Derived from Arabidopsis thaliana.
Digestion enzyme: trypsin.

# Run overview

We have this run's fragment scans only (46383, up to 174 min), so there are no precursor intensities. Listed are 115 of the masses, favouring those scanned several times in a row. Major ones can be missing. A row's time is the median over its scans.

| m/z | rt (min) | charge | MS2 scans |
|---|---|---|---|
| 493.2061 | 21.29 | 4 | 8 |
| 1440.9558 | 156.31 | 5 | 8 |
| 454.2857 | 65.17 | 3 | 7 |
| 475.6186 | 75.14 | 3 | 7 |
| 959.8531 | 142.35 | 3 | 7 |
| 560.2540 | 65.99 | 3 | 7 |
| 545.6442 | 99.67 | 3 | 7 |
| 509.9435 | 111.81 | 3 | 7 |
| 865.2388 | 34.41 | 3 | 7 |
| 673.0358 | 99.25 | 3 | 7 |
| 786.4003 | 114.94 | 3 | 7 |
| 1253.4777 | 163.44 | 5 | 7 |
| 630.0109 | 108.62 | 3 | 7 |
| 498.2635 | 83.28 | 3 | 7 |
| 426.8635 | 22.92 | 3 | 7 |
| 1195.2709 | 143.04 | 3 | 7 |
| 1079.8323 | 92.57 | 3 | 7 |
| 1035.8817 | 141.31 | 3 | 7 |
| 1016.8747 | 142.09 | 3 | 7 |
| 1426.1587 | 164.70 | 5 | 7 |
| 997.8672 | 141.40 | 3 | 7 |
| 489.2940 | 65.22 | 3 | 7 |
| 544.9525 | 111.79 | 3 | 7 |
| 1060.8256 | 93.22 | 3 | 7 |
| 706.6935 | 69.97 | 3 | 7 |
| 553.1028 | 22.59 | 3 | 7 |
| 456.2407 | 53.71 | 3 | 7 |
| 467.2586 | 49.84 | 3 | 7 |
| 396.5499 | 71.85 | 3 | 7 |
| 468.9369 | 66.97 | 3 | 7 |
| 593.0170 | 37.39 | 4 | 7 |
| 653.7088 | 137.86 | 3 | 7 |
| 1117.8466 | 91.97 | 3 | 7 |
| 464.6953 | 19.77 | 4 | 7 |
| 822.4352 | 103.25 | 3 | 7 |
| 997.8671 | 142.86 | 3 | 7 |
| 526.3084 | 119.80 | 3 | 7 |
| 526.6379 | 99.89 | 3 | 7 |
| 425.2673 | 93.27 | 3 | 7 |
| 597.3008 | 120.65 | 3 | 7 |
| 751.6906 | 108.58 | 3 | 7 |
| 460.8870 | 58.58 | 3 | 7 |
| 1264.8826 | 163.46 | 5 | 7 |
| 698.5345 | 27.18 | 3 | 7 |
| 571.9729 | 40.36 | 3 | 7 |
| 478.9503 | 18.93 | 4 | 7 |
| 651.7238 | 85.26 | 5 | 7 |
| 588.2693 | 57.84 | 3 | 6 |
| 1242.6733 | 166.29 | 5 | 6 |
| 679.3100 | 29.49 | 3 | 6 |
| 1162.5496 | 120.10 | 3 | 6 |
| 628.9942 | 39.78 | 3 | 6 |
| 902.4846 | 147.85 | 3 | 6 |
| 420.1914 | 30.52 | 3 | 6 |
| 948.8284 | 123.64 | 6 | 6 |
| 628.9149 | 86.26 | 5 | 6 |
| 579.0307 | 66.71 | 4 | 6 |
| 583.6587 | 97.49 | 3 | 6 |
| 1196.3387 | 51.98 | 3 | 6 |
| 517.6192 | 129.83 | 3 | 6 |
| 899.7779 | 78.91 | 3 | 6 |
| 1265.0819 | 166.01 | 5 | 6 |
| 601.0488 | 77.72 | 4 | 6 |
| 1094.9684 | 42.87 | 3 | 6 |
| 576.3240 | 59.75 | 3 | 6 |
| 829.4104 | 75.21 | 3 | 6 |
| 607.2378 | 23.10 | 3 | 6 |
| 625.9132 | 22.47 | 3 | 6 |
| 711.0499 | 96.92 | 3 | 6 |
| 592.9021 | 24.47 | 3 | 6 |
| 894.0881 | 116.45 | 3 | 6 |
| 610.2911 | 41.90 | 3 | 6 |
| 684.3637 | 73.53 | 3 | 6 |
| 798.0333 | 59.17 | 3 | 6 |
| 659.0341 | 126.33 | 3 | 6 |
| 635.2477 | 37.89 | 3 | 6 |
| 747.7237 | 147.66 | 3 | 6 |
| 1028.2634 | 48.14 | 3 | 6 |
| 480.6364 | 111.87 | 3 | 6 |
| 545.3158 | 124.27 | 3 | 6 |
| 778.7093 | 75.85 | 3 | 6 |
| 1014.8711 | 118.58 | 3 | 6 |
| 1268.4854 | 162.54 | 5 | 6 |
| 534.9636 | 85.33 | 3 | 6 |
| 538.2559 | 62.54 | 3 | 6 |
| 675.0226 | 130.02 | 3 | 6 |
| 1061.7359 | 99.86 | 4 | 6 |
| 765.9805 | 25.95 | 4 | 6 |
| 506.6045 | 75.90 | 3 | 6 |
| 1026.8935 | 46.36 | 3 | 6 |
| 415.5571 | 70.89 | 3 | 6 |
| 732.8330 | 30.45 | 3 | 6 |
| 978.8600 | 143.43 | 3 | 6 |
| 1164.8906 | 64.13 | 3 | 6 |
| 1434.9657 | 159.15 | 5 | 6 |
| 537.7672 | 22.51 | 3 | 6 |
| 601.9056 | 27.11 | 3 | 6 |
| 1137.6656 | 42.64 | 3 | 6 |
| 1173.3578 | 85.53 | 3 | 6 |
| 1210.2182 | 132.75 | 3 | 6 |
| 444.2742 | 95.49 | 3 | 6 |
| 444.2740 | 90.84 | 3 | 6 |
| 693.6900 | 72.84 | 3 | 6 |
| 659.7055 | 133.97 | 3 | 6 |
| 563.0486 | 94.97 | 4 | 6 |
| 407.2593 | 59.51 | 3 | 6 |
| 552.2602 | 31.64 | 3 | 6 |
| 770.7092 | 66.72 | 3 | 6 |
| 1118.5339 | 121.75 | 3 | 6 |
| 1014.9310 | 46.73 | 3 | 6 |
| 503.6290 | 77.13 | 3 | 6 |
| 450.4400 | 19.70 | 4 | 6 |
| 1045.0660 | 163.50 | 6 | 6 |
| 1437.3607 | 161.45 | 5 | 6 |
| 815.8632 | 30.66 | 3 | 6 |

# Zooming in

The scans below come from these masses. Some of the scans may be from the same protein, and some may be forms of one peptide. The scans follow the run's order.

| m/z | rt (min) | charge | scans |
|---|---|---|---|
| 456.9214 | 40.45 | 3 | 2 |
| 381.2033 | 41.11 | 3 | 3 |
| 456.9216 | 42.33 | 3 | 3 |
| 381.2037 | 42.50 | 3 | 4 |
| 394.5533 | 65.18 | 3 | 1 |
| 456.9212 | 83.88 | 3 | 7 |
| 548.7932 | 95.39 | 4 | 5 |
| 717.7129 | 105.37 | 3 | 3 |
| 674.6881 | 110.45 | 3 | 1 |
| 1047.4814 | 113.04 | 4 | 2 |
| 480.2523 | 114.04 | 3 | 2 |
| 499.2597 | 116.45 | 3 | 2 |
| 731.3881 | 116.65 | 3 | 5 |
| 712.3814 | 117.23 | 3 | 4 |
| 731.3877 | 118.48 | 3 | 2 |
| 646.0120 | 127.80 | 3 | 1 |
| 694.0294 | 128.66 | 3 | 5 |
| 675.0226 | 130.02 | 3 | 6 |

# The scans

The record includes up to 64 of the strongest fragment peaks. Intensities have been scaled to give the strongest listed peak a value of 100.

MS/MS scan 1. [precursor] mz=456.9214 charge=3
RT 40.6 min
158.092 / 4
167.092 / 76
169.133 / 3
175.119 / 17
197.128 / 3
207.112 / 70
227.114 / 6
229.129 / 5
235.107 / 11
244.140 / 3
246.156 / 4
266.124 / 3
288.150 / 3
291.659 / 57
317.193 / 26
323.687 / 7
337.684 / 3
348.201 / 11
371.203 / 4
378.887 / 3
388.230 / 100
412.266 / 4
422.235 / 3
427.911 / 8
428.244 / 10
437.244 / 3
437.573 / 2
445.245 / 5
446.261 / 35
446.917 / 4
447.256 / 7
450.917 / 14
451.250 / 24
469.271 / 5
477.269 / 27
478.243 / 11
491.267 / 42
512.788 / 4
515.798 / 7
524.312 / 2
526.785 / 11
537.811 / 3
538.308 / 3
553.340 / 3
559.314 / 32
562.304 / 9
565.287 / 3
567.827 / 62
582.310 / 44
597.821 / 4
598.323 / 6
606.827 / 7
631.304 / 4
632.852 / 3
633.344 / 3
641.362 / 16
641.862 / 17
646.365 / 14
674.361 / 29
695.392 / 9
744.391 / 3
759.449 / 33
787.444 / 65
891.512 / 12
Leading candidate: SFSRPVLH[Carbamidomethyl]AAAR, probability 90%
Fragment assignments:
m/z 175.12: y1
m/z 246.16: y2
m/z 317.19: y3
m/z 388.23: y4
m/z 582.31: y5
m/z 291.66: y5^2
m/z 695.39: y6
m/z 348.20: y6^2
m/z 891.51: y8
m/z 446.26: y8^2
m/z 524.31: y9^2
m/z 567.83: y10^2
m/z 378.89: y10^3
m/z 641.36: y11^2
m/z 427.91: y11^3
m/z 235.11: b2
m/z 478.24: b4
m/z 288.15: b5^2
m/z 674.36: b6
m/z 337.68: b6^2
m/z 787.44: b7
m/z 491.27: b8^2
m/z 526.79: b9^2
m/z 562.30: b10^2
m/z 597.82: b11^2
m/z 158.09: y1-NH3
m/z 229.13: y2-NH3
m/z 371.20: y4-NH3
m/z 565.29: y5-NH3
m/z 515.80: y9-NH3^2
m/z 559.31: y10-NH3^2
m/z 632.85: y11-NH3^2
m/z 207.11: a2
m/z 646.37: a6
m/z 759.45: a7
m/z 450.92: prec-H2O^3
m/z 451.25: prec-NH3^3
m/z 169.13: internal PV-CO
m/z 197.13: internal PV
m/z 244.14: internal SR
m/z 266.12: internal H[Carbamidomethyl]A
m/z 428.24: y11^3 isotope
m/z 598.32: b11^2 isotope
m/z 641.86: y11^2 isotope

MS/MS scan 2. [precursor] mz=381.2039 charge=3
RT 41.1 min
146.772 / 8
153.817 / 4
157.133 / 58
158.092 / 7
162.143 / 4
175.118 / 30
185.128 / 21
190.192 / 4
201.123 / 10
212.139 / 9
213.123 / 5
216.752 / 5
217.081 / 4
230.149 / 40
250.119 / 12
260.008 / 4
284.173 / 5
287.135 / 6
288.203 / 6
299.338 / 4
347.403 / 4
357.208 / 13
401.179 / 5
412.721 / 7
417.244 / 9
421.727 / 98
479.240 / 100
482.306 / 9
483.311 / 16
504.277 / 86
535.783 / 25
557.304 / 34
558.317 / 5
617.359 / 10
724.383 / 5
Leading candidate: ALDERPD[Carbamidomethyl]IR, probability 75%; alternatively something else, probability 25%
Fragment assignments:
m/z 175.12: y1
m/z 288.20: y2
m/z 557.30: y4
m/z 357.21: y5^2
m/z 421.73: y6^2
m/z 479.24: y7^2
m/z 535.78: y8^2
m/z 185.13: b2
m/z 158.09: y1-NH3
m/z 412.72: y6-H2O^2
m/z 157.13: a2
m/z 401.18: internal DER

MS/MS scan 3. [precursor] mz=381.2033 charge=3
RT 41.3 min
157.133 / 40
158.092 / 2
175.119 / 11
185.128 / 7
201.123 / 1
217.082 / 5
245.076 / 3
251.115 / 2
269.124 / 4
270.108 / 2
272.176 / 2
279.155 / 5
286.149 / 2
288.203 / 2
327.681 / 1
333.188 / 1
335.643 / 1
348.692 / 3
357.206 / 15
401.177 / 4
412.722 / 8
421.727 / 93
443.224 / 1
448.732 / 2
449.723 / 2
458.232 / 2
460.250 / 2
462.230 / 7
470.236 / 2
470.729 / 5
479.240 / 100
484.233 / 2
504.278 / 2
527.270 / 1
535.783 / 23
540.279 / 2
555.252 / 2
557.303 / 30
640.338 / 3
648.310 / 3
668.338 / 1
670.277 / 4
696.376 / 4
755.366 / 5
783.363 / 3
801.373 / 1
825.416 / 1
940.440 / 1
Leading candidate: ALDERPD[Carbamidomethyl]IR, probability 90%
Fragment assignments:
m/z 175.12: y1
m/z 288.20: y2
m/z 460.25: y3
m/z 557.30: y4
m/z 279.16: y4^2
m/z 357.21: y5^2
m/z 421.73: y6^2
m/z 479.24: y7^2
m/z 535.78: y8^2
m/z 185.13: b2
m/z 158.09: y1-NH3
m/z 443.22: y3-NH3
m/z 540.28: y4-NH3
m/z 696.38: y5-NH3
m/z 348.69: y5-NH3^2
m/z 825.42: y6-NH3
m/z 412.72: y6-H2O^2
m/z 940.44: y7-NH3
m/z 470.24: y7-H2O^2
m/z 470.73: y7-NH3^2
m/z 527.27: y8-NH3^2
m/z 157.13: a2
m/z 217.08: internal DE-CO
m/z 245.08: internal DE
m/z 270.11: internal PD[Carbamidomethyl]
m/z 286.15: internal ER
m/z 401.18: internal DER
m/z 555.25: internal ERPD[Carbamidomethyl]

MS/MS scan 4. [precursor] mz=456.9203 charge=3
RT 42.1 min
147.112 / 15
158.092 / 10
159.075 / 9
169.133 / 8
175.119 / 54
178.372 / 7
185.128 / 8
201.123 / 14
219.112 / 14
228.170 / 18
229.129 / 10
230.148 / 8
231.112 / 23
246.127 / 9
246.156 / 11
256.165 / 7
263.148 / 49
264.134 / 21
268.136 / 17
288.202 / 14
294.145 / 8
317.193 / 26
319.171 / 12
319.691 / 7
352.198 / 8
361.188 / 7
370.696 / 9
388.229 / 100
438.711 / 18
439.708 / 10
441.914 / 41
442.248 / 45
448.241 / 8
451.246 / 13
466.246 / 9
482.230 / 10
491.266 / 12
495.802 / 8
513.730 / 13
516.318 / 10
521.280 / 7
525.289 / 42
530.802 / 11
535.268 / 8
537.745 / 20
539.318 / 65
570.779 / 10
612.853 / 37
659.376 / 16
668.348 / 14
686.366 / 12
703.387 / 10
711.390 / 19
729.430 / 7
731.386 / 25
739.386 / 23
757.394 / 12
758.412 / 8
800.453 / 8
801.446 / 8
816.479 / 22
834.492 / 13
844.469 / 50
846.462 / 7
Same precursor as scan 1, but 2 min later. A modification may sit on another residue here, which would move the fragments between the two sites. Recurring here: that scan's b8^2, y1, y2, y3 and y4.
Leading candidate: [Carbamidomethyl]-SFSRPVLHAAAR, probability 85%; alternatively something else, probability 15%
Fragment assignments:
m/z 175.12: y1
m/z 246.16: y2
m/z 317.19: y3
m/z 388.23: y4
m/z 525.29: y5
m/z 263.15: y5^2
m/z 319.69: y6^2
m/z 834.49: y8
m/z 495.80: y9^2
m/z 539.32: y10^2
m/z 612.85: y11^2
m/z 535.27: b4
m/z 268.14: b4^2
m/z 731.39: b6
m/z 844.47: b7
m/z 491.27: b8^2
m/z 158.09: y1-NH3
m/z 229.13: y2-NH3
m/z 530.80: y10-NH3^2
m/z 264.13: a2
m/z 703.39: a6
m/z 816.48: a7
m/z 451.25: prec-NH3^3

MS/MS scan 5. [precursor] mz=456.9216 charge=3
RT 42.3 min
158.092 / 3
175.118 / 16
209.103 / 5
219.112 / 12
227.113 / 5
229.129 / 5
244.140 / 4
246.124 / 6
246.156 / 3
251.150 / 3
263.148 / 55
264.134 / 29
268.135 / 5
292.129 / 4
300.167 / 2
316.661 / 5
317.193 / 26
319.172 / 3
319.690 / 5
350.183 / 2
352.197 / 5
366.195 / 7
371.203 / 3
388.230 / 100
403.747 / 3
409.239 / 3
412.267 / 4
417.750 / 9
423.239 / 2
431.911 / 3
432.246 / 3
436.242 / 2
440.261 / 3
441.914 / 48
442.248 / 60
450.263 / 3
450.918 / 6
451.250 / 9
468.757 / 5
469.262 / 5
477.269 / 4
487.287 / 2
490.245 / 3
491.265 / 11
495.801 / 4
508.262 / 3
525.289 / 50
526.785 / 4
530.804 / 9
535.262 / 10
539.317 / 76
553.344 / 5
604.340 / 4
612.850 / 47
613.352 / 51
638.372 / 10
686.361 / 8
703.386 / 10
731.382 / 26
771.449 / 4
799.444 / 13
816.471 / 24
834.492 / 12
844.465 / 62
Same precursor as scan 1, but 2 min later. A modification may sit on another residue here, which would move the fragments between the two sites. Shared peaks include that scan's b8^2, b9^2, y1, y2, y3 and y4.
Leading candidate: [Carbamidomethyl]-SFSRPVLHAAAR, probability 80%; alternatively something else, probability 20%
Fragment assignments:
m/z 175.12: y1
m/z 246.16: y2
m/z 317.19: y3
m/z 388.23: y4
m/z 525.29: y5
m/z 263.15: y5^2
m/z 638.37: y6
m/z 319.69: y6^2
m/z 834.49: y8
m/z 417.75: y8^2
m/z 495.80: y9^2
m/z 539.32: y10^2
m/z 612.85: y11^2
m/z 292.13: b2
m/z 535.26: b4
m/z 268.14: b4^2
m/z 316.66: b5^2
m/z 731.38: b6
m/z 366.20: b6^2
m/z 844.47: b7
m/z 491.27: b8^2
m/z 526.79: b9^2
m/z 158.09: y1-NH3
m/z 229.13: y2-NH3
m/z 300.17: y3-NH3
m/z 371.20: y4-NH3
m/z 508.26: y5-NH3
m/z 409.24: y8-NH3^2
m/z 487.29: y9-NH3^2
m/z 530.80: y10-NH3^2
m/z 604.34: y11-NH3^2
m/z 264.13: a2
m/z 703.39: a6
m/z 816.47: a7
m/z 450.92: prec-H2O^3
m/z 451.25: prec-NH3^3
m/z 209.10: internal HA
m/z 244.14: internal SR
m/z 251.15: internal LH
m/z 440.26: internal SRPV
m/z 613.35: y11^2 isotope

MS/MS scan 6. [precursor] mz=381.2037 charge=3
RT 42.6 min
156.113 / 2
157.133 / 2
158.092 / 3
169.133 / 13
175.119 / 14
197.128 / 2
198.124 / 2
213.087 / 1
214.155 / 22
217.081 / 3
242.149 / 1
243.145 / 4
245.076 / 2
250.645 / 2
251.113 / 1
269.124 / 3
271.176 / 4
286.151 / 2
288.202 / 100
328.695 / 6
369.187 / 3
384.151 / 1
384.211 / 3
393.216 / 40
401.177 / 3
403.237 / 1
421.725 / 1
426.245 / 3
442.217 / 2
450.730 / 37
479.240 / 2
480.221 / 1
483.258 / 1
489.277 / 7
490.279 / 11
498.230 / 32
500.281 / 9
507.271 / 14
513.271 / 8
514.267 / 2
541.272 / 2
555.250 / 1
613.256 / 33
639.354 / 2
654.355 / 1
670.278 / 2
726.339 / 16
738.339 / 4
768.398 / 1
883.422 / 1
Leading candidate: unassigned

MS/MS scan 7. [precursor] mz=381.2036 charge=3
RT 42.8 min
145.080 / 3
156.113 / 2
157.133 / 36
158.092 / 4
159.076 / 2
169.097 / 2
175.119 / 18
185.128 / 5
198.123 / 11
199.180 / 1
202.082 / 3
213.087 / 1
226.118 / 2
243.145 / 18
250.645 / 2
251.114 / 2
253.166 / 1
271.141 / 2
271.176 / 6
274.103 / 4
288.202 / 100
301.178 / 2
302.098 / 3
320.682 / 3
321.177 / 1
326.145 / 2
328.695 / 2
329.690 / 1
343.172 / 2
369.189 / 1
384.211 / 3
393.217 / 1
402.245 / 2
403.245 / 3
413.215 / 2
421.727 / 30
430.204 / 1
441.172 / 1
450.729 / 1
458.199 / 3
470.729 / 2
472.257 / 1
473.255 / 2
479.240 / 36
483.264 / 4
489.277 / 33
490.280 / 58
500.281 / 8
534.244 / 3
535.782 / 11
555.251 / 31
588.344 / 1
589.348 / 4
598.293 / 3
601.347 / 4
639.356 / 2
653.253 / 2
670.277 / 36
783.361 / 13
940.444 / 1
The same precursor as scan 3. A modification may sit on another residue here, which would move the fragments between the two sites. The peaks in common include that scan's b2, y1, y2, y6^2, y7^2 and y8^2.
Leading candidate: ALDE[Carbamidomethyl]RPDIR, probability 70%; alternatively something else, probability 30%
Fragment assignments:
m/z 175.12: y1
m/z 288.20: y2
m/z 500.28: y4
m/z 250.65: y4^2
m/z 328.70: y5^2
m/z 421.73: y6^2
m/z 479.24: y7^2
m/z 535.78: y8^2
m/z 185.13: b2
m/z 158.09: y1-NH3
m/z 271.18: y2-NH3
m/z 639.36: y5-NH3
m/z 413.22: y6-NH3^2
m/z 940.44: y7-NH3
m/z 470.73: y7-NH3^2
m/z 157.13: a2
m/z 213.09: internal PD
m/z 274.10: internal DE[Carbamidomethyl]-CO
m/z 302.10: internal DE[Carbamidomethyl]
m/z 343.17: internal E[Carbamidomethyl]R
m/z 369.19: internal RPD
m/z 458.20: internal DE[Carbamidomethyl]R
m/z 555.25: internal DE[Carbamidomethyl]RP

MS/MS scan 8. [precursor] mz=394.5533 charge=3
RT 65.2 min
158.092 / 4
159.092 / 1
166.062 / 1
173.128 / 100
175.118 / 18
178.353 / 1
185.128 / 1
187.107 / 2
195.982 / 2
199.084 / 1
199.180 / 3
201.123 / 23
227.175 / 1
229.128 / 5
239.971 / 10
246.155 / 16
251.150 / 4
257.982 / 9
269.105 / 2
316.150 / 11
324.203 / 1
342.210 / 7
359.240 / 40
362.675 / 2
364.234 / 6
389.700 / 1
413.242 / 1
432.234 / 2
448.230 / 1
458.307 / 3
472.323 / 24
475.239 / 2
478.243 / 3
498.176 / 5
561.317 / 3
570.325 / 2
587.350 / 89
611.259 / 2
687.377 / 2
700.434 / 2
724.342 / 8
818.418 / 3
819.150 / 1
Leading candidate: ILHMNDVLAR, probability 99%
Fragment assignments:
m/z 175.12: y1
m/z 246.16: y2
m/z 359.24: y3
m/z 458.31: y4
m/z 687.38: y6
m/z 818.42: y7
m/z 478.24: y8^2
m/z 227.18: b2
m/z 364.23: b3
m/z 724.34: b6
m/z 362.68: b6^2
m/z 158.09: y1-NH3
m/z 229.13: y2-NH3
m/z 342.21: y3-NH3
m/z 199.18: a2
m/z 498.18: internal HMND

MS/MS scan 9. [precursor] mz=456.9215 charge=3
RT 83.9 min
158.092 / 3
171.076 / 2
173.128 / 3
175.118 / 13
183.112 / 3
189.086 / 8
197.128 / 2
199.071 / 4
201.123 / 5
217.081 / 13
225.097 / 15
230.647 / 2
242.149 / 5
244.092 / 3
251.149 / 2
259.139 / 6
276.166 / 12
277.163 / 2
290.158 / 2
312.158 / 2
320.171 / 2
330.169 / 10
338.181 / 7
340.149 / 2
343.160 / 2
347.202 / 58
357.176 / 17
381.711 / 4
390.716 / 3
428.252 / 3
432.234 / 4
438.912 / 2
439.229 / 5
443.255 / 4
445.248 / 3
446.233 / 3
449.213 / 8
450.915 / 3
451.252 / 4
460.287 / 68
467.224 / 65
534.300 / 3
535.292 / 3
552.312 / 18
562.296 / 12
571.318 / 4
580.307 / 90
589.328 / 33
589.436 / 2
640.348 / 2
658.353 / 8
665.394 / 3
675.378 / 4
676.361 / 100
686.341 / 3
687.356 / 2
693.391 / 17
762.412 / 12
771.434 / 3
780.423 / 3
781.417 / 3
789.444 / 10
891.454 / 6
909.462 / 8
Leading candidate: HSLEILSELATR, probability 99%
Fragment assignments:
m/z 175.12: y1
m/z 276.17: y2
m/z 347.20: y3
m/z 460.29: y4
m/z 230.65: y4^2
m/z 589.33: y5
m/z 676.36: y6
m/z 789.44: y7
m/z 225.10: b2
m/z 338.18: b3
m/z 467.22: b4
m/z 580.31: b5
m/z 693.39: b6
m/z 780.42: b7
m/z 390.72: b7^2
m/z 909.46: b8
m/z 158.09: y1-NH3
m/z 259.14: y2-NH3
m/z 443.26: y4-NH3
m/z 571.32: y5-H2O
m/z 658.35: y6-H2O
m/z 330.17: y6-NH3^2
m/z 771.43: y7-H2O
m/z 320.17: b3-H2O
m/z 449.21: b4-H2O
m/z 562.30: b5-H2O
m/z 675.38: b6-H2O
m/z 762.41: b7-H2O
m/z 381.71: b7-H2O^2
m/z 891.45: b8-H2O
m/z 446.23: b8-H2O^2
m/z 439.23: a4
m/z 552.31: a5
m/z 665.39: a6
m/z 450.92: prec-H2O^3
m/z 173.13: internal SL-CO
m/z 183.11: internal SL-H2O
m/z 189.09: internal SE-CO
m/z 199.07: internal SE-H2O
m/z 201.12: internal SL
m/z 217.08: internal SE
m/z 451.25: prec-H2O^3 isotope

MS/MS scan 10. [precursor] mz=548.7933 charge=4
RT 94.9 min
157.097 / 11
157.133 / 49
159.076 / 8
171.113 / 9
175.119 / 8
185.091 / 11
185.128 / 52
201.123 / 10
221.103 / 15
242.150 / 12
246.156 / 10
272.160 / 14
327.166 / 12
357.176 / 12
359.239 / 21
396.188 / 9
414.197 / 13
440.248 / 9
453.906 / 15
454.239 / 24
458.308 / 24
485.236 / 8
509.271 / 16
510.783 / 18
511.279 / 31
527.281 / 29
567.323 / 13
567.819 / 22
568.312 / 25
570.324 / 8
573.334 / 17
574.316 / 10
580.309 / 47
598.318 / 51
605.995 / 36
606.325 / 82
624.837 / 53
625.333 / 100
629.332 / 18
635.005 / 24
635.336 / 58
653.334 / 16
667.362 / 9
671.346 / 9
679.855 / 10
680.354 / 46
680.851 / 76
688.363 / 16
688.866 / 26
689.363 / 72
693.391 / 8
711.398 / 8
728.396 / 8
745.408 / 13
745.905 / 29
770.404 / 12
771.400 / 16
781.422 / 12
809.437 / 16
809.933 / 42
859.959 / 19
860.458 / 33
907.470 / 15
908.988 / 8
Leading candidate: unknown

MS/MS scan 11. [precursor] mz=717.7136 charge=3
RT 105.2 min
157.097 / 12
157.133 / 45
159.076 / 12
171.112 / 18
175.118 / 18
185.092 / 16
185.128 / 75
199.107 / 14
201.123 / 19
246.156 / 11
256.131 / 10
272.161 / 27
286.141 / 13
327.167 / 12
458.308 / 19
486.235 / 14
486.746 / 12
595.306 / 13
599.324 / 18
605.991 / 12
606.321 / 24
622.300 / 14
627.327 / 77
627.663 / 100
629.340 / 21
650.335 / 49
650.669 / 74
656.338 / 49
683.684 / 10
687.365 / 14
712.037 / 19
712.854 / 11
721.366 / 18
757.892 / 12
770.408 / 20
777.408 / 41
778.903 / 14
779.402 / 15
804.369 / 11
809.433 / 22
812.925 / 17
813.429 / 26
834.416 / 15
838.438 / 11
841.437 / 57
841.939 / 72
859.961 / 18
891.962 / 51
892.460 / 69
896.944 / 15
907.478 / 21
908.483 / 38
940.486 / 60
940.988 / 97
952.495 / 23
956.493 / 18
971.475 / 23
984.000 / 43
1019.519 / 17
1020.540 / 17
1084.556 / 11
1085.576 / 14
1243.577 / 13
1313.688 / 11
Relative to scan 8, this peptide measures about 969.48 Da heavier. Recurring here: that scan's y1, y2 and y4.
Leading candidate: LASPTGALQDILHM[Oxidation]NDVLAR, probability 99%
Fragment assignments:
m/z 175.12: y1
m/z 246.16: y2
m/z 458.31: y4
m/z 834.42: y7
m/z 971.48: y8
m/z 486.24: y8^2
m/z 1084.56: y9
m/z 599.32: y10^2
m/z 777.41: y13^2
m/z 812.93: y14^2
m/z 841.44: y15^2
m/z 891.96: y16^2
m/z 940.49: y17^2
m/z 627.33: y17^3
m/z 984.00: y18^2
m/z 656.34: y18^3
m/z 1019.52: y19^2
m/z 185.13: b2
m/z 272.16: b3
m/z 896.94: b17^2
m/z 907.48: y8-CH4SO
m/z 809.43: y15-CH4SO^2
m/z 859.96: y16-CH4SO^2
m/z 908.48: y17-CH4SO^2
m/z 157.13: a2
m/z 712.04: prec-NH3^3
m/z 256.13: internal ASP
m/z 286.14: internal SPT
m/z 327.17: internal PTGA
m/z 627.66: y17^3 isotope
m/z 813.43: y14^2 isotope
m/z 841.94: y15^2 isotope
m/z 892.46: y16^2 isotope
m/z 940.99: y17^2 isotope

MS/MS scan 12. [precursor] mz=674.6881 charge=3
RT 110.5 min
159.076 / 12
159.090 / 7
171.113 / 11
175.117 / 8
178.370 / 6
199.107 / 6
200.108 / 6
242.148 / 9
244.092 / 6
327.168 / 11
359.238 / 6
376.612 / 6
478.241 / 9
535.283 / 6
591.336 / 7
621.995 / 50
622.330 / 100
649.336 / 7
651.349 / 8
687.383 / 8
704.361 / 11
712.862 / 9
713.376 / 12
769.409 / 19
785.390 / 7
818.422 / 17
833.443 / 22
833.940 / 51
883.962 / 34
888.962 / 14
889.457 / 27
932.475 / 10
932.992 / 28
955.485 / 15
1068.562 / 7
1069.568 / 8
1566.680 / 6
Compared with scan 8, this peptide measures about 840.40 Da heavier. The peaks in common include scan 8's y1, y3, y6, y7 and y8^2.
Leading candidate: ASPTGALQDILHMNDVLAR, probability 99%
Fragment assignments:
m/z 175.12: y1
m/z 359.24: y3
m/z 687.38: y6
m/z 818.42: y7
m/z 955.49: y8
m/z 478.24: y8^2
m/z 1068.56: y9
m/z 591.34: y10^2
m/z 712.86: y12^2
m/z 769.41: y13^2
m/z 833.44: y15^2
m/z 883.96: y16^2
m/z 932.48: y17^2
m/z 622.00: y17^3
m/z 159.08: b2
m/z 888.96: b17^2
m/z 704.36: y12-NH3^2
m/z 242.15: internal GAL
m/z 327.17: internal PTGA
m/z 622.33: y17^3 isotope
m/z 889.46: b17^2 isotope
m/z 1069.57: y9 isotope

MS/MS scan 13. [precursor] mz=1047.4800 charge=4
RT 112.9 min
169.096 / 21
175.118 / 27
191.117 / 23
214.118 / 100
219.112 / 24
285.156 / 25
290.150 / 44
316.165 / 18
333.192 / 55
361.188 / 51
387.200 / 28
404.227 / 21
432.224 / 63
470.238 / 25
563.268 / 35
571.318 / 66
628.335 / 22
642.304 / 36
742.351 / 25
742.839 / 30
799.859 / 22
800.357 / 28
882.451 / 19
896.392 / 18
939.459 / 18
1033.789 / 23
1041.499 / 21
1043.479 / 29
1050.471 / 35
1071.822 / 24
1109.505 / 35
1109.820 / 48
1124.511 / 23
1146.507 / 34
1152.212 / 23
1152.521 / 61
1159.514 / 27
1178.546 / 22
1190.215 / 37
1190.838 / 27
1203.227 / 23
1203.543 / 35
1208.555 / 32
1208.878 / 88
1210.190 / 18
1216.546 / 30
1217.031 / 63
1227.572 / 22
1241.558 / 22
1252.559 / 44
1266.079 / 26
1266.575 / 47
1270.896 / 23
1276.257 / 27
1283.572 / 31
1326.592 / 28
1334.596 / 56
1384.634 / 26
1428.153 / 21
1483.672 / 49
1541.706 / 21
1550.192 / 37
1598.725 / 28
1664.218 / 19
Leading candidate: AAAFAMGLQDIDESVHVNAFSDALDDAETNESSH[Carbamidomethyl]PEGIR, probability 35%; alternatively something else, probability 65%
Fragment assignments:
m/z 175.12: y1
m/z 571.32: y5
m/z 939.46: y8
m/z 470.24: y8^2
m/z 642.30: y11^2
m/z 1483.67: y13
m/z 742.35: y13^2
m/z 1598.73: y14
m/z 799.86: y14^2
m/z 1050.47: y19^2
m/z 1159.51: y21^2
m/z 1216.55: y22^2
m/z 1266.08: y23^2
m/z 1334.60: y24^2
m/z 1109.51: y30^3
m/z 1208.88: y33^3
m/z 1252.56: y34^3
m/z 1276.26: y35^3
m/z 214.12: b3
m/z 361.19: b4
m/z 432.22: b5
m/z 563.27: b6
m/z 1266.58: y11-NH3
m/z 333.19: a4
m/z 404.23: a5
m/z 191.12: internal AF-CO
m/z 219.11: internal AF
m/z 285.16: internal VNA
m/z 290.15: internal AAF
m/z 800.36: y14^2 isotope

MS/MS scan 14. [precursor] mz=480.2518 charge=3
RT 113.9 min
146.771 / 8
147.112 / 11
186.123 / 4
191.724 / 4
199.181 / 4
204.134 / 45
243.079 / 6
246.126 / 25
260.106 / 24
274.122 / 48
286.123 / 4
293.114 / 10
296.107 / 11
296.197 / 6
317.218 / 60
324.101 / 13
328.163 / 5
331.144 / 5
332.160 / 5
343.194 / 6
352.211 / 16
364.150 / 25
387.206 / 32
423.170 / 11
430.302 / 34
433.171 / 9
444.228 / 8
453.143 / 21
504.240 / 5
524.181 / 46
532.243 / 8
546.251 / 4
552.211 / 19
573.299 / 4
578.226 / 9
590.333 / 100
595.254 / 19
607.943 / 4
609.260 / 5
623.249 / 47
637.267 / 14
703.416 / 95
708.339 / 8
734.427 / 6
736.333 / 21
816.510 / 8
Leading candidate: VC[Carbamidomethyl]YEAILC[Carbamidomethyl]ILGK, probability 99%
Fragment assignments:
m/z 147.11: y1
m/z 204.13: y2
m/z 317.22: y3
m/z 430.30: y4
m/z 590.33: y5
m/z 703.42: y6
m/z 352.21: y6^2
m/z 260.11: b2
m/z 423.17: b3
m/z 552.21: b4
m/z 623.25: b5
m/z 736.33: b6
m/z 186.12: y2-H2O
m/z 595.25: a5
m/z 708.34: a6
m/z 246.13: internal LC[Carbamidomethyl]-CO
m/z 274.12: internal LC[Carbamidomethyl]
m/z 293.11: internal YE
m/z 296.11: internal C[Carbamidomethyl]Y-CO
m/z 324.10: internal C[Carbamidomethyl]Y
m/z 364.15: internal YEA
m/z 387.21: internal ILC[Carbamidomethyl]
m/z 444.23: internal C[Carbamidomethyl]ILG
m/z 453.14: internal C[Carbamidomethyl]YE
m/z 524.18: internal C[Carbamidomethyl]YEA

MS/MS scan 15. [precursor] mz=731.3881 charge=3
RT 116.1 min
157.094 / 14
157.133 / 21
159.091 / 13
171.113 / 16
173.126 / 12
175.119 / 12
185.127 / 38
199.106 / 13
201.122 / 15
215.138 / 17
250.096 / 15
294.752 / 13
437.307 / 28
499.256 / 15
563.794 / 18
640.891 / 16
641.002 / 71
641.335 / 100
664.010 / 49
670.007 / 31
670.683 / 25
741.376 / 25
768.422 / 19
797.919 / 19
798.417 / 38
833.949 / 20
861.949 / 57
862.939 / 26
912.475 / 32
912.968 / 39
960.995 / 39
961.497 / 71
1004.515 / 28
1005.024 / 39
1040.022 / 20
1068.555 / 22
Leading candidate: LASPTGALQD[Carbamidomethyl]ILHMNDVLAR, probability 20%; alternatively LASPTGALQDILH[Carbamidomethyl]MNDVLAR, probability 10%; alternatively something else, probability 70%
Fragment assignments under the best match:
m/z 175.12: y1
m/z 1068.56: y9
m/z 741.38: y12^2
m/z 797.92: y13^2
m/z 861.95: y15^2
m/z 912.48: y16^2
m/z 961.00: y17^2
m/z 641.00: y17^3
m/z 1004.52: y18^2
m/z 670.01: y18^3
m/z 1040.02: y19^2
m/z 185.13: b2
m/z 157.13: a2
m/z 641.34: y17^3 isotope
m/z 961.50: y17^2 isotope
m/z 1005.02: y18^2 isotope

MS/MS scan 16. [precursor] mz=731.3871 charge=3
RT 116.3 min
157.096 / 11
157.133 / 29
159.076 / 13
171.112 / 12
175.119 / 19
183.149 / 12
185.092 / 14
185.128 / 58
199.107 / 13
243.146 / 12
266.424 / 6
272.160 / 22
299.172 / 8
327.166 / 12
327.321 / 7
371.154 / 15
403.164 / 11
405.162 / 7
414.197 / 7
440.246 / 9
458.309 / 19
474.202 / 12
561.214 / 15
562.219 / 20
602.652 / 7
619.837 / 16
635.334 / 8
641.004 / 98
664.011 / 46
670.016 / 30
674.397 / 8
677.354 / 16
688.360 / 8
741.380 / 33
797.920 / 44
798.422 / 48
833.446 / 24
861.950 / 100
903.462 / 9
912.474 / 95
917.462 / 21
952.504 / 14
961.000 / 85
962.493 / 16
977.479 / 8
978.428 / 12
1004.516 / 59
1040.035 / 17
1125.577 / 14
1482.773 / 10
Leading candidate: LASPTGALQDILH[Carbamidomethyl]MNDVLAR, probability 50%; alternatively LASPTGALQDILHM[Carbamidomethyl]NDVLAR, probability 20%; alternatively LASPTGALQDILHMND[Carbamidomethyl]VLAR, probability 5%; alternatively something else, probability 25%
Fragment assignments under the best match:
m/z 175.12: y1
m/z 458.31: y4
m/z 1125.58: y9
m/z 619.84: y10^2
m/z 677.35: y11^2
m/z 741.38: y12^2
m/z 797.92: y13^2
m/z 833.45: y14^2
m/z 861.95: y15^2
m/z 912.47: y16^2
m/z 961.00: y17^2
m/z 641.00: y17^3
m/z 1004.52: y18^2
m/z 670.02: y18^3
m/z 1040.04: y19^2
m/z 185.13: b2
m/z 272.16: b3
m/z 917.46: b17^2
m/z 903.46: y16-H2O^2
m/z 157.13: a2
m/z 157.10: internal SP-CO
m/z 159.08: internal AS
m/z 171.11: internal PT-CO
m/z 185.09: internal SP
m/z 199.11: internal PT
m/z 327.17: internal PTGA
m/z 798.42: y13^2 isotope

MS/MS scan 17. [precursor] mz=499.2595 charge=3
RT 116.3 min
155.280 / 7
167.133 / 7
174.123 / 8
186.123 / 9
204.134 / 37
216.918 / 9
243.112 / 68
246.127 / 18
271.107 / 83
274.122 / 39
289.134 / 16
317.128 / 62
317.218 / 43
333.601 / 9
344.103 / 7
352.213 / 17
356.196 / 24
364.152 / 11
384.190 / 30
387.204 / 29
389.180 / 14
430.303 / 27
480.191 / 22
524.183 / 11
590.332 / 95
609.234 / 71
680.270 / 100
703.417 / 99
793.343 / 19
Compared with scan 14, this peptide measures about 57.02 Da heavier. Shared peaks include that scan's y2, y3, y4, y5, y6 and y6^2. Moved by the same mass: scan 14's b2 to 317.13, b3 to 480.19, b4 to 609.23, b5 to 680.27.
Leading candidate: [Carbamidomethyl]-VC[Carbamidomethyl]YEAILC[Carbamidomethyl]ILGK, probability 90%
Fragment assignments:
m/z 204.13: y2
m/z 317.22: y3
m/z 430.30: y4
m/z 590.33: y5
m/z 703.42: y6
m/z 352.21: y6^2
m/z 317.13: b2
m/z 480.19: b3
m/z 609.23: b4
m/z 680.27: b5
m/z 186.12: y2-H2O
m/z 289.13: a2
m/z 246.13: internal LC[Carbamidomethyl]-CO
m/z 274.12: internal LC[Carbamidomethyl]
m/z 364.15: internal YEA
m/z 387.20: internal ILC[Carbamidomethyl]
m/z 524.18: internal C[Carbamidomethyl]YEA

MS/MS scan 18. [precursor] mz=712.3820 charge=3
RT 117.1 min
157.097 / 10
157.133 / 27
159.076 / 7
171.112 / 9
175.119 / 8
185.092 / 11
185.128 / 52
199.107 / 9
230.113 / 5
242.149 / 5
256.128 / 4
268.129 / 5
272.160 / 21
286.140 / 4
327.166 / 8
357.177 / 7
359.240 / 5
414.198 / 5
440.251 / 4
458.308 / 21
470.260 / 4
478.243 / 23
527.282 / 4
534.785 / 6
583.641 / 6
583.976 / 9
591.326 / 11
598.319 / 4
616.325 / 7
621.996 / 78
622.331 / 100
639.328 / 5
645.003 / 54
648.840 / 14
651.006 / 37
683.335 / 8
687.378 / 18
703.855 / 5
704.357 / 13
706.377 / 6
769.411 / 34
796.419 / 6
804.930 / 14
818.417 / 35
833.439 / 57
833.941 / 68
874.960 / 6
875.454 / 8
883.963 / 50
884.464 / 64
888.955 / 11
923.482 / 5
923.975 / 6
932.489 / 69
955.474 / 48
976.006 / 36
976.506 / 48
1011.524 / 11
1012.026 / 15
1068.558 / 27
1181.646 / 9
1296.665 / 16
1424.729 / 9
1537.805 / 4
Relative to scan 11, the neutral mass is about 15.99 Da lighter. The peaks in common include scan 11's b2, b3, y1 and y4. Moved by the same mass, divided by the ion's charge: that scan's b17^2 to 888.96, y7 to 818.42, y8 to 955.47, y8^2 to 478.24, y9 to 1068.56.
Leading candidate: LASPTGALQDILHMNDVLAR, probability 99%
Fragment assignments:
m/z 175.12: y1
m/z 359.24: y3
m/z 458.31: y4
m/z 687.38: y6
m/z 818.42: y7
m/z 955.47: y8
m/z 478.24: y8^2
m/z 1068.56: y9
m/z 534.79: y9^2
m/z 1181.65: y10
m/z 591.33: y10^2
m/z 1296.67: y11
m/z 648.84: y11^2
m/z 1424.73: y12
m/z 1537.81: y13
m/z 769.41: y13^2
m/z 804.93: y14^2
m/z 833.44: y15^2
m/z 883.96: y16^2
m/z 932.49: y17^2
m/z 622.00: y17^3
m/z 976.01: y18^2
m/z 651.01: y18^3
m/z 1011.52: y19^2
m/z 185.13: b2
m/z 272.16: b3
m/z 470.26: b5
m/z 527.28: b6
m/z 598.32: b7
m/z 888.96: b17^2
m/z 704.36: y12-NH3^2
m/z 796.42: y14-NH3^2
m/z 874.96: y16-H2O^2
m/z 875.45: y16-NH3^2
m/z 923.48: y17-H2O^2
m/z 923.98: y17-NH3^2
m/z 157.13: a2
m/z 706.38: prec-H2O^3
m/z 157.10: internal SP-CO
m/z 159.08: internal AS
m/z 171.11: internal PT-CO
m/z 185.09: internal SP
m/z 199.11: internal PT
m/z 230.11: internal TGA
m/z 242.15: internal LQ
m/z 256.13: internal ASP
m/z 268.13: internal SPT-H2O
m/z 286.14: internal SPT
m/z 327.17: internal PTGA
m/z 357.18: internal LQD
m/z 440.25: internal PTGAL
m/z 622.33: y17^3 isotope
m/z 833.94: y15^2 isotope
m/z 884.46: y16^2 isotope
m/z 976.51: y18^2 isotope
m/z 1012.03: y19^2 isotope

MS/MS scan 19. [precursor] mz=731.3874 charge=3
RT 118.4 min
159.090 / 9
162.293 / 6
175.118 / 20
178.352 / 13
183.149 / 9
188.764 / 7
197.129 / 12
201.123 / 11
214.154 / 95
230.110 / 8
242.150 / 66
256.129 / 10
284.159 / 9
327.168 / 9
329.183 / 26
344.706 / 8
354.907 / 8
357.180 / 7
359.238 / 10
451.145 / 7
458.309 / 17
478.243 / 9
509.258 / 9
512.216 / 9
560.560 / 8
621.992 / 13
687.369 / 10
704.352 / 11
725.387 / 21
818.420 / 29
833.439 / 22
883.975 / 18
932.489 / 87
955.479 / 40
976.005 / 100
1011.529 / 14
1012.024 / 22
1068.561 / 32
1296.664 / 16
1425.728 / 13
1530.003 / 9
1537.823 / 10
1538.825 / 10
Compared with scan 18, this peptide measures about 57.02 Da heavier. Recurring here: scan 18's y9, y11, y13, y15^2, y16^2, y17^2, y17^3 and y18^2. Moved by the same mass: scan 18's b2 to 242.15, b3 to 329.18.
Leading candidate: [Carbamidomethyl]-LASPTGALQDILHMNDVLAR, probability 70%; alternatively something else, probability 30%
Fragment assignments:
m/z 175.12: y1
m/z 359.24: y3
m/z 458.31: y4
m/z 687.37: y6
m/z 818.42: y7
m/z 955.48: y8
m/z 478.24: y8^2
m/z 1068.56: y9
m/z 1296.66: y11
m/z 1537.82: y13
m/z 833.44: y15^2
m/z 883.98: y16^2
m/z 932.49: y17^2
m/z 621.99: y17^3
m/z 976.01: y18^2
m/z 242.15: b2
m/z 329.18: b3
m/z 704.35: y12-NH3^2
m/z 214.15: a2
m/z 725.39: prec-H2O^3
m/z 256.13: internal ASP
m/z 327.17: internal PTGA
m/z 1538.83: y13 isotope

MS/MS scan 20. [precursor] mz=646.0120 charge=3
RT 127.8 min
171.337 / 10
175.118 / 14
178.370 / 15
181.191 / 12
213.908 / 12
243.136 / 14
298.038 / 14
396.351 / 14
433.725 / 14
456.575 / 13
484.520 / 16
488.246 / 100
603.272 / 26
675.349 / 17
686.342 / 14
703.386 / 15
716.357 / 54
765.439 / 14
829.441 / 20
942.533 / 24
Leading candidate: QFNSILYQLLLDPSER, probability 90%
Fragment assignments:
m/z 175.12: y1
m/z 488.25: y4
m/z 603.27: y5
m/z 716.36: y6
m/z 829.44: y7
m/z 942.53: y8

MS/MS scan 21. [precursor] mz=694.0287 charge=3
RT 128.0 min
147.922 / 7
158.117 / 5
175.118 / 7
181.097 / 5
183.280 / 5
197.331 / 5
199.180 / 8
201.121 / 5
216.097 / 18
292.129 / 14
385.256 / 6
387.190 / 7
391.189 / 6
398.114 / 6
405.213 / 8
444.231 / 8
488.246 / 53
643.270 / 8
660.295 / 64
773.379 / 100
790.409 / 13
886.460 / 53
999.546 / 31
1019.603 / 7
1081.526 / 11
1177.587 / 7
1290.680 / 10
Leading candidate: SQFNSILYQLLLD[Carbamidomethyl]PSER, probability 75%; alternatively something else, probability 25%
Fragment assignments:
m/z 175.12: y1
m/z 391.19: y3
m/z 488.25: y4
m/z 660.30: y5
m/z 773.38: y6
m/z 387.19: y6^2
m/z 886.46: y7
m/z 999.55: y8
m/z 1290.68: y10
m/z 216.10: b2
m/z 790.41: b7
m/z 1081.53: b9
m/z 643.27: y5-NH3
m/z 1177.59: b10-NH3
m/z 201.12: internal SI
m/z 292.13: internal YQ
m/z 405.21: internal LYQ

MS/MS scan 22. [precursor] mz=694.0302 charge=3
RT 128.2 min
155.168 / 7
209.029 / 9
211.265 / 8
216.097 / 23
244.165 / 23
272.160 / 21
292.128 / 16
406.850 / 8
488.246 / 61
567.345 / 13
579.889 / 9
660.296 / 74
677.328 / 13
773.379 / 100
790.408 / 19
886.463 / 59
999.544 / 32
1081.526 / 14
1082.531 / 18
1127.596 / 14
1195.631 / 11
Leading candidate: SQFNSILYQLLLD[Carbamidomethyl]PSER, probability 75%; alternatively something else, probability 25%
Fragment assignments:
m/z 488.25: y4
m/z 660.30: y5
m/z 773.38: y6
m/z 886.46: y7
m/z 999.54: y8
m/z 1127.60: y9
m/z 216.10: b2
m/z 677.33: b6
m/z 790.41: b7
m/z 1081.53: b9
m/z 292.13: internal YQ
m/z 1082.53: b9 isotope

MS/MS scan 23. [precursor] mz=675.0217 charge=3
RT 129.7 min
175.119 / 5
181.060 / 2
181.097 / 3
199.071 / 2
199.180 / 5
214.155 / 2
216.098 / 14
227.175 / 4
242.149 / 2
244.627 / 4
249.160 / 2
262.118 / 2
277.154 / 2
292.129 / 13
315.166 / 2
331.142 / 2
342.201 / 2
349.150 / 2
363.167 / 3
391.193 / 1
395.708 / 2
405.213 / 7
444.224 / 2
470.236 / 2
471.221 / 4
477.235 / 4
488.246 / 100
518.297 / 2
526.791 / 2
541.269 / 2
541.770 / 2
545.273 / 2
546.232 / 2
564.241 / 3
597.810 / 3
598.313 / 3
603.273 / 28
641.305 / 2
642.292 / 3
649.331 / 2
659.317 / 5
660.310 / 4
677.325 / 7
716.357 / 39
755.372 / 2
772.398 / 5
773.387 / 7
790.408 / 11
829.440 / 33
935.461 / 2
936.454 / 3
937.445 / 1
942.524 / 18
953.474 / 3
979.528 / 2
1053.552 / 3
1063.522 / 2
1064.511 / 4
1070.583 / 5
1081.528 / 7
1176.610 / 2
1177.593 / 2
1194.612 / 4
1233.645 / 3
Relative to scan 20, the neutral mass is about 87.03 Da heavier. Recurring here: scan 20's y1, y4, y5, y6, y7 and y8.
Leading candidate: SQFNSILYQLLLDPSER, probability 99%
Fragment assignments:
m/z 175.12: y1
m/z 391.19: y3
m/z 488.25: y4
m/z 244.63: y4^2
m/z 603.27: y5
m/z 716.36: y6
m/z 829.44: y7
m/z 942.52: y8
m/z 1070.58: y9
m/z 1233.65: y10
m/z 216.10: b2
m/z 363.17: b3
m/z 564.24: b5
m/z 677.33: b6
m/z 790.41: b7
m/z 953.47: b8
m/z 1081.53: b9
m/z 1194.61: b10
m/z 470.24: y4-H2O
m/z 471.22: y4-NH3
m/z 1053.55: y9-NH3
m/z 526.79: y9-H2O^2
m/z 199.07: b2-NH3
m/z 546.23: b5-H2O
m/z 659.32: b6-H2O
m/z 772.40: b7-H2O
m/z 773.39: b7-NH3
m/z 935.46: b8-H2O
m/z 1063.52: b9-H2O
m/z 1064.51: b9-NH3
m/z 1176.61: b10-H2O
m/z 1177.59: b10-NH3
m/z 649.33: a6
m/z 199.18: internal IL-CO
m/z 214.16: internal QL-CO
m/z 227.18: internal IL
m/z 242.15: internal QL
m/z 249.16: internal LY-CO
m/z 262.12: internal FN
m/z 277.15: internal LY
m/z 292.13: internal YQ
m/z 315.17: internal NSI
m/z 331.14: internal FNS-H2O
m/z 342.20: internal LLD
m/z 349.15: internal FNS
m/z 405.21: internal LYQ
m/z 518.30: internal ILYQ

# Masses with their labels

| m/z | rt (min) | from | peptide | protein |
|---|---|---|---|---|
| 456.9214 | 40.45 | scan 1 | SFSRPVLH[Carbamidomethyl]AAAR | SH3 domain-containing protein (A0A178VS05) |
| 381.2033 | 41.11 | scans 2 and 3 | ALDERPD[Carbamidomethyl]IR | SH3 domain-containing protein (A0A178VS05) |
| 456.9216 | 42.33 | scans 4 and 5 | [Carbamidomethyl]-SFSRPVLHAAAR | SH3 domain-containing protein (A0A178VS05) |
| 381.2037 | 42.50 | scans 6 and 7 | ALDE[Carbamidomethyl]RPDIR (uncertain) | SH3 domain-containing protein (A0A178VS05), if the peptide is right |
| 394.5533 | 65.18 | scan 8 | ILHMNDVLAR | SH3 domain-containing protein (A0A178VS05) |
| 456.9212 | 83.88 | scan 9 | HSLEILSELATR | SH3 domain-containing protein (A0A178VS05) |
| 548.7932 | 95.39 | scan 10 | not assigned | - |
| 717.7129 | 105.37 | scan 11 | LASPTGALQDILHM[Oxidation]NDVLAR | SH3 domain-containing protein (A0A178VS05) |
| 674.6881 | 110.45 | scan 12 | ASPTGALQDILHMNDVLAR | SH3 domain-containing protein (A0A178VS05) |
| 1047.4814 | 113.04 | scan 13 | AAAFAMGLQDIDESVHVNAFSDALDDAETNESSH[Carbamidomethyl]PEGIR (only a guess) | SH3 domain-containing protein (A0A178VS05), if the peptide is right |
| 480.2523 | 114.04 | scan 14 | VC[Carbamidomethyl]YEAILC[Carbamidomethyl]ILGK | SH3 domain-containing protein (A0A178VS05) |
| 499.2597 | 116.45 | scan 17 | [Carbamidomethyl]-VC[Carbamidomethyl]YEAILC[Carbamidomethyl]ILGK | SH3 domain-containing protein (A0A178VS05) |
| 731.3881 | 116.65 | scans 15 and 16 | LASPTGALQDILH[Carbamidomethyl]MNDVLAR (only a guess) | SH3 domain-containing protein (A0A178VS05), if the peptide is right |
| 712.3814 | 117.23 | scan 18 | LASPTGALQDILHMNDVLAR | SH3 domain-containing protein (A0A178VS05) |
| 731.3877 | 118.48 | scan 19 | [Carbamidomethyl]-LASPTGALQDILHMNDVLAR (uncertain) | SH3 domain-containing protein (A0A178VS05), if the peptide is right |
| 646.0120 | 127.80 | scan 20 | QFNSILYQLLLDPSER | SH3 domain-containing protein (A0A178VS05) |
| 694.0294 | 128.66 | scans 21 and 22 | SQFNSILYQLLLD[Carbamidomethyl]PSER (uncertain) | SH3 domain-containing protein (A0A178VS05), if the peptide is right |
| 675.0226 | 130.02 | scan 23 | SQFNSILYQLLLDPSER | SH3 domain-containing protein (A0A178VS05) |

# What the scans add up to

- Scans 1, 3, 4, 8, 9, 11, 12, 14, 17, 18, 20 and 23: 9 peptides of SH3 domain-containing protein (AXX17_At2g06100, A0A178VS05). These scans cover residues 325-336, 348-367, 382-419 and 478-489 of its 1196 residues. Scans 2, 5, 7, 13, 15, 16, 19, 21 and 22 may belong here too.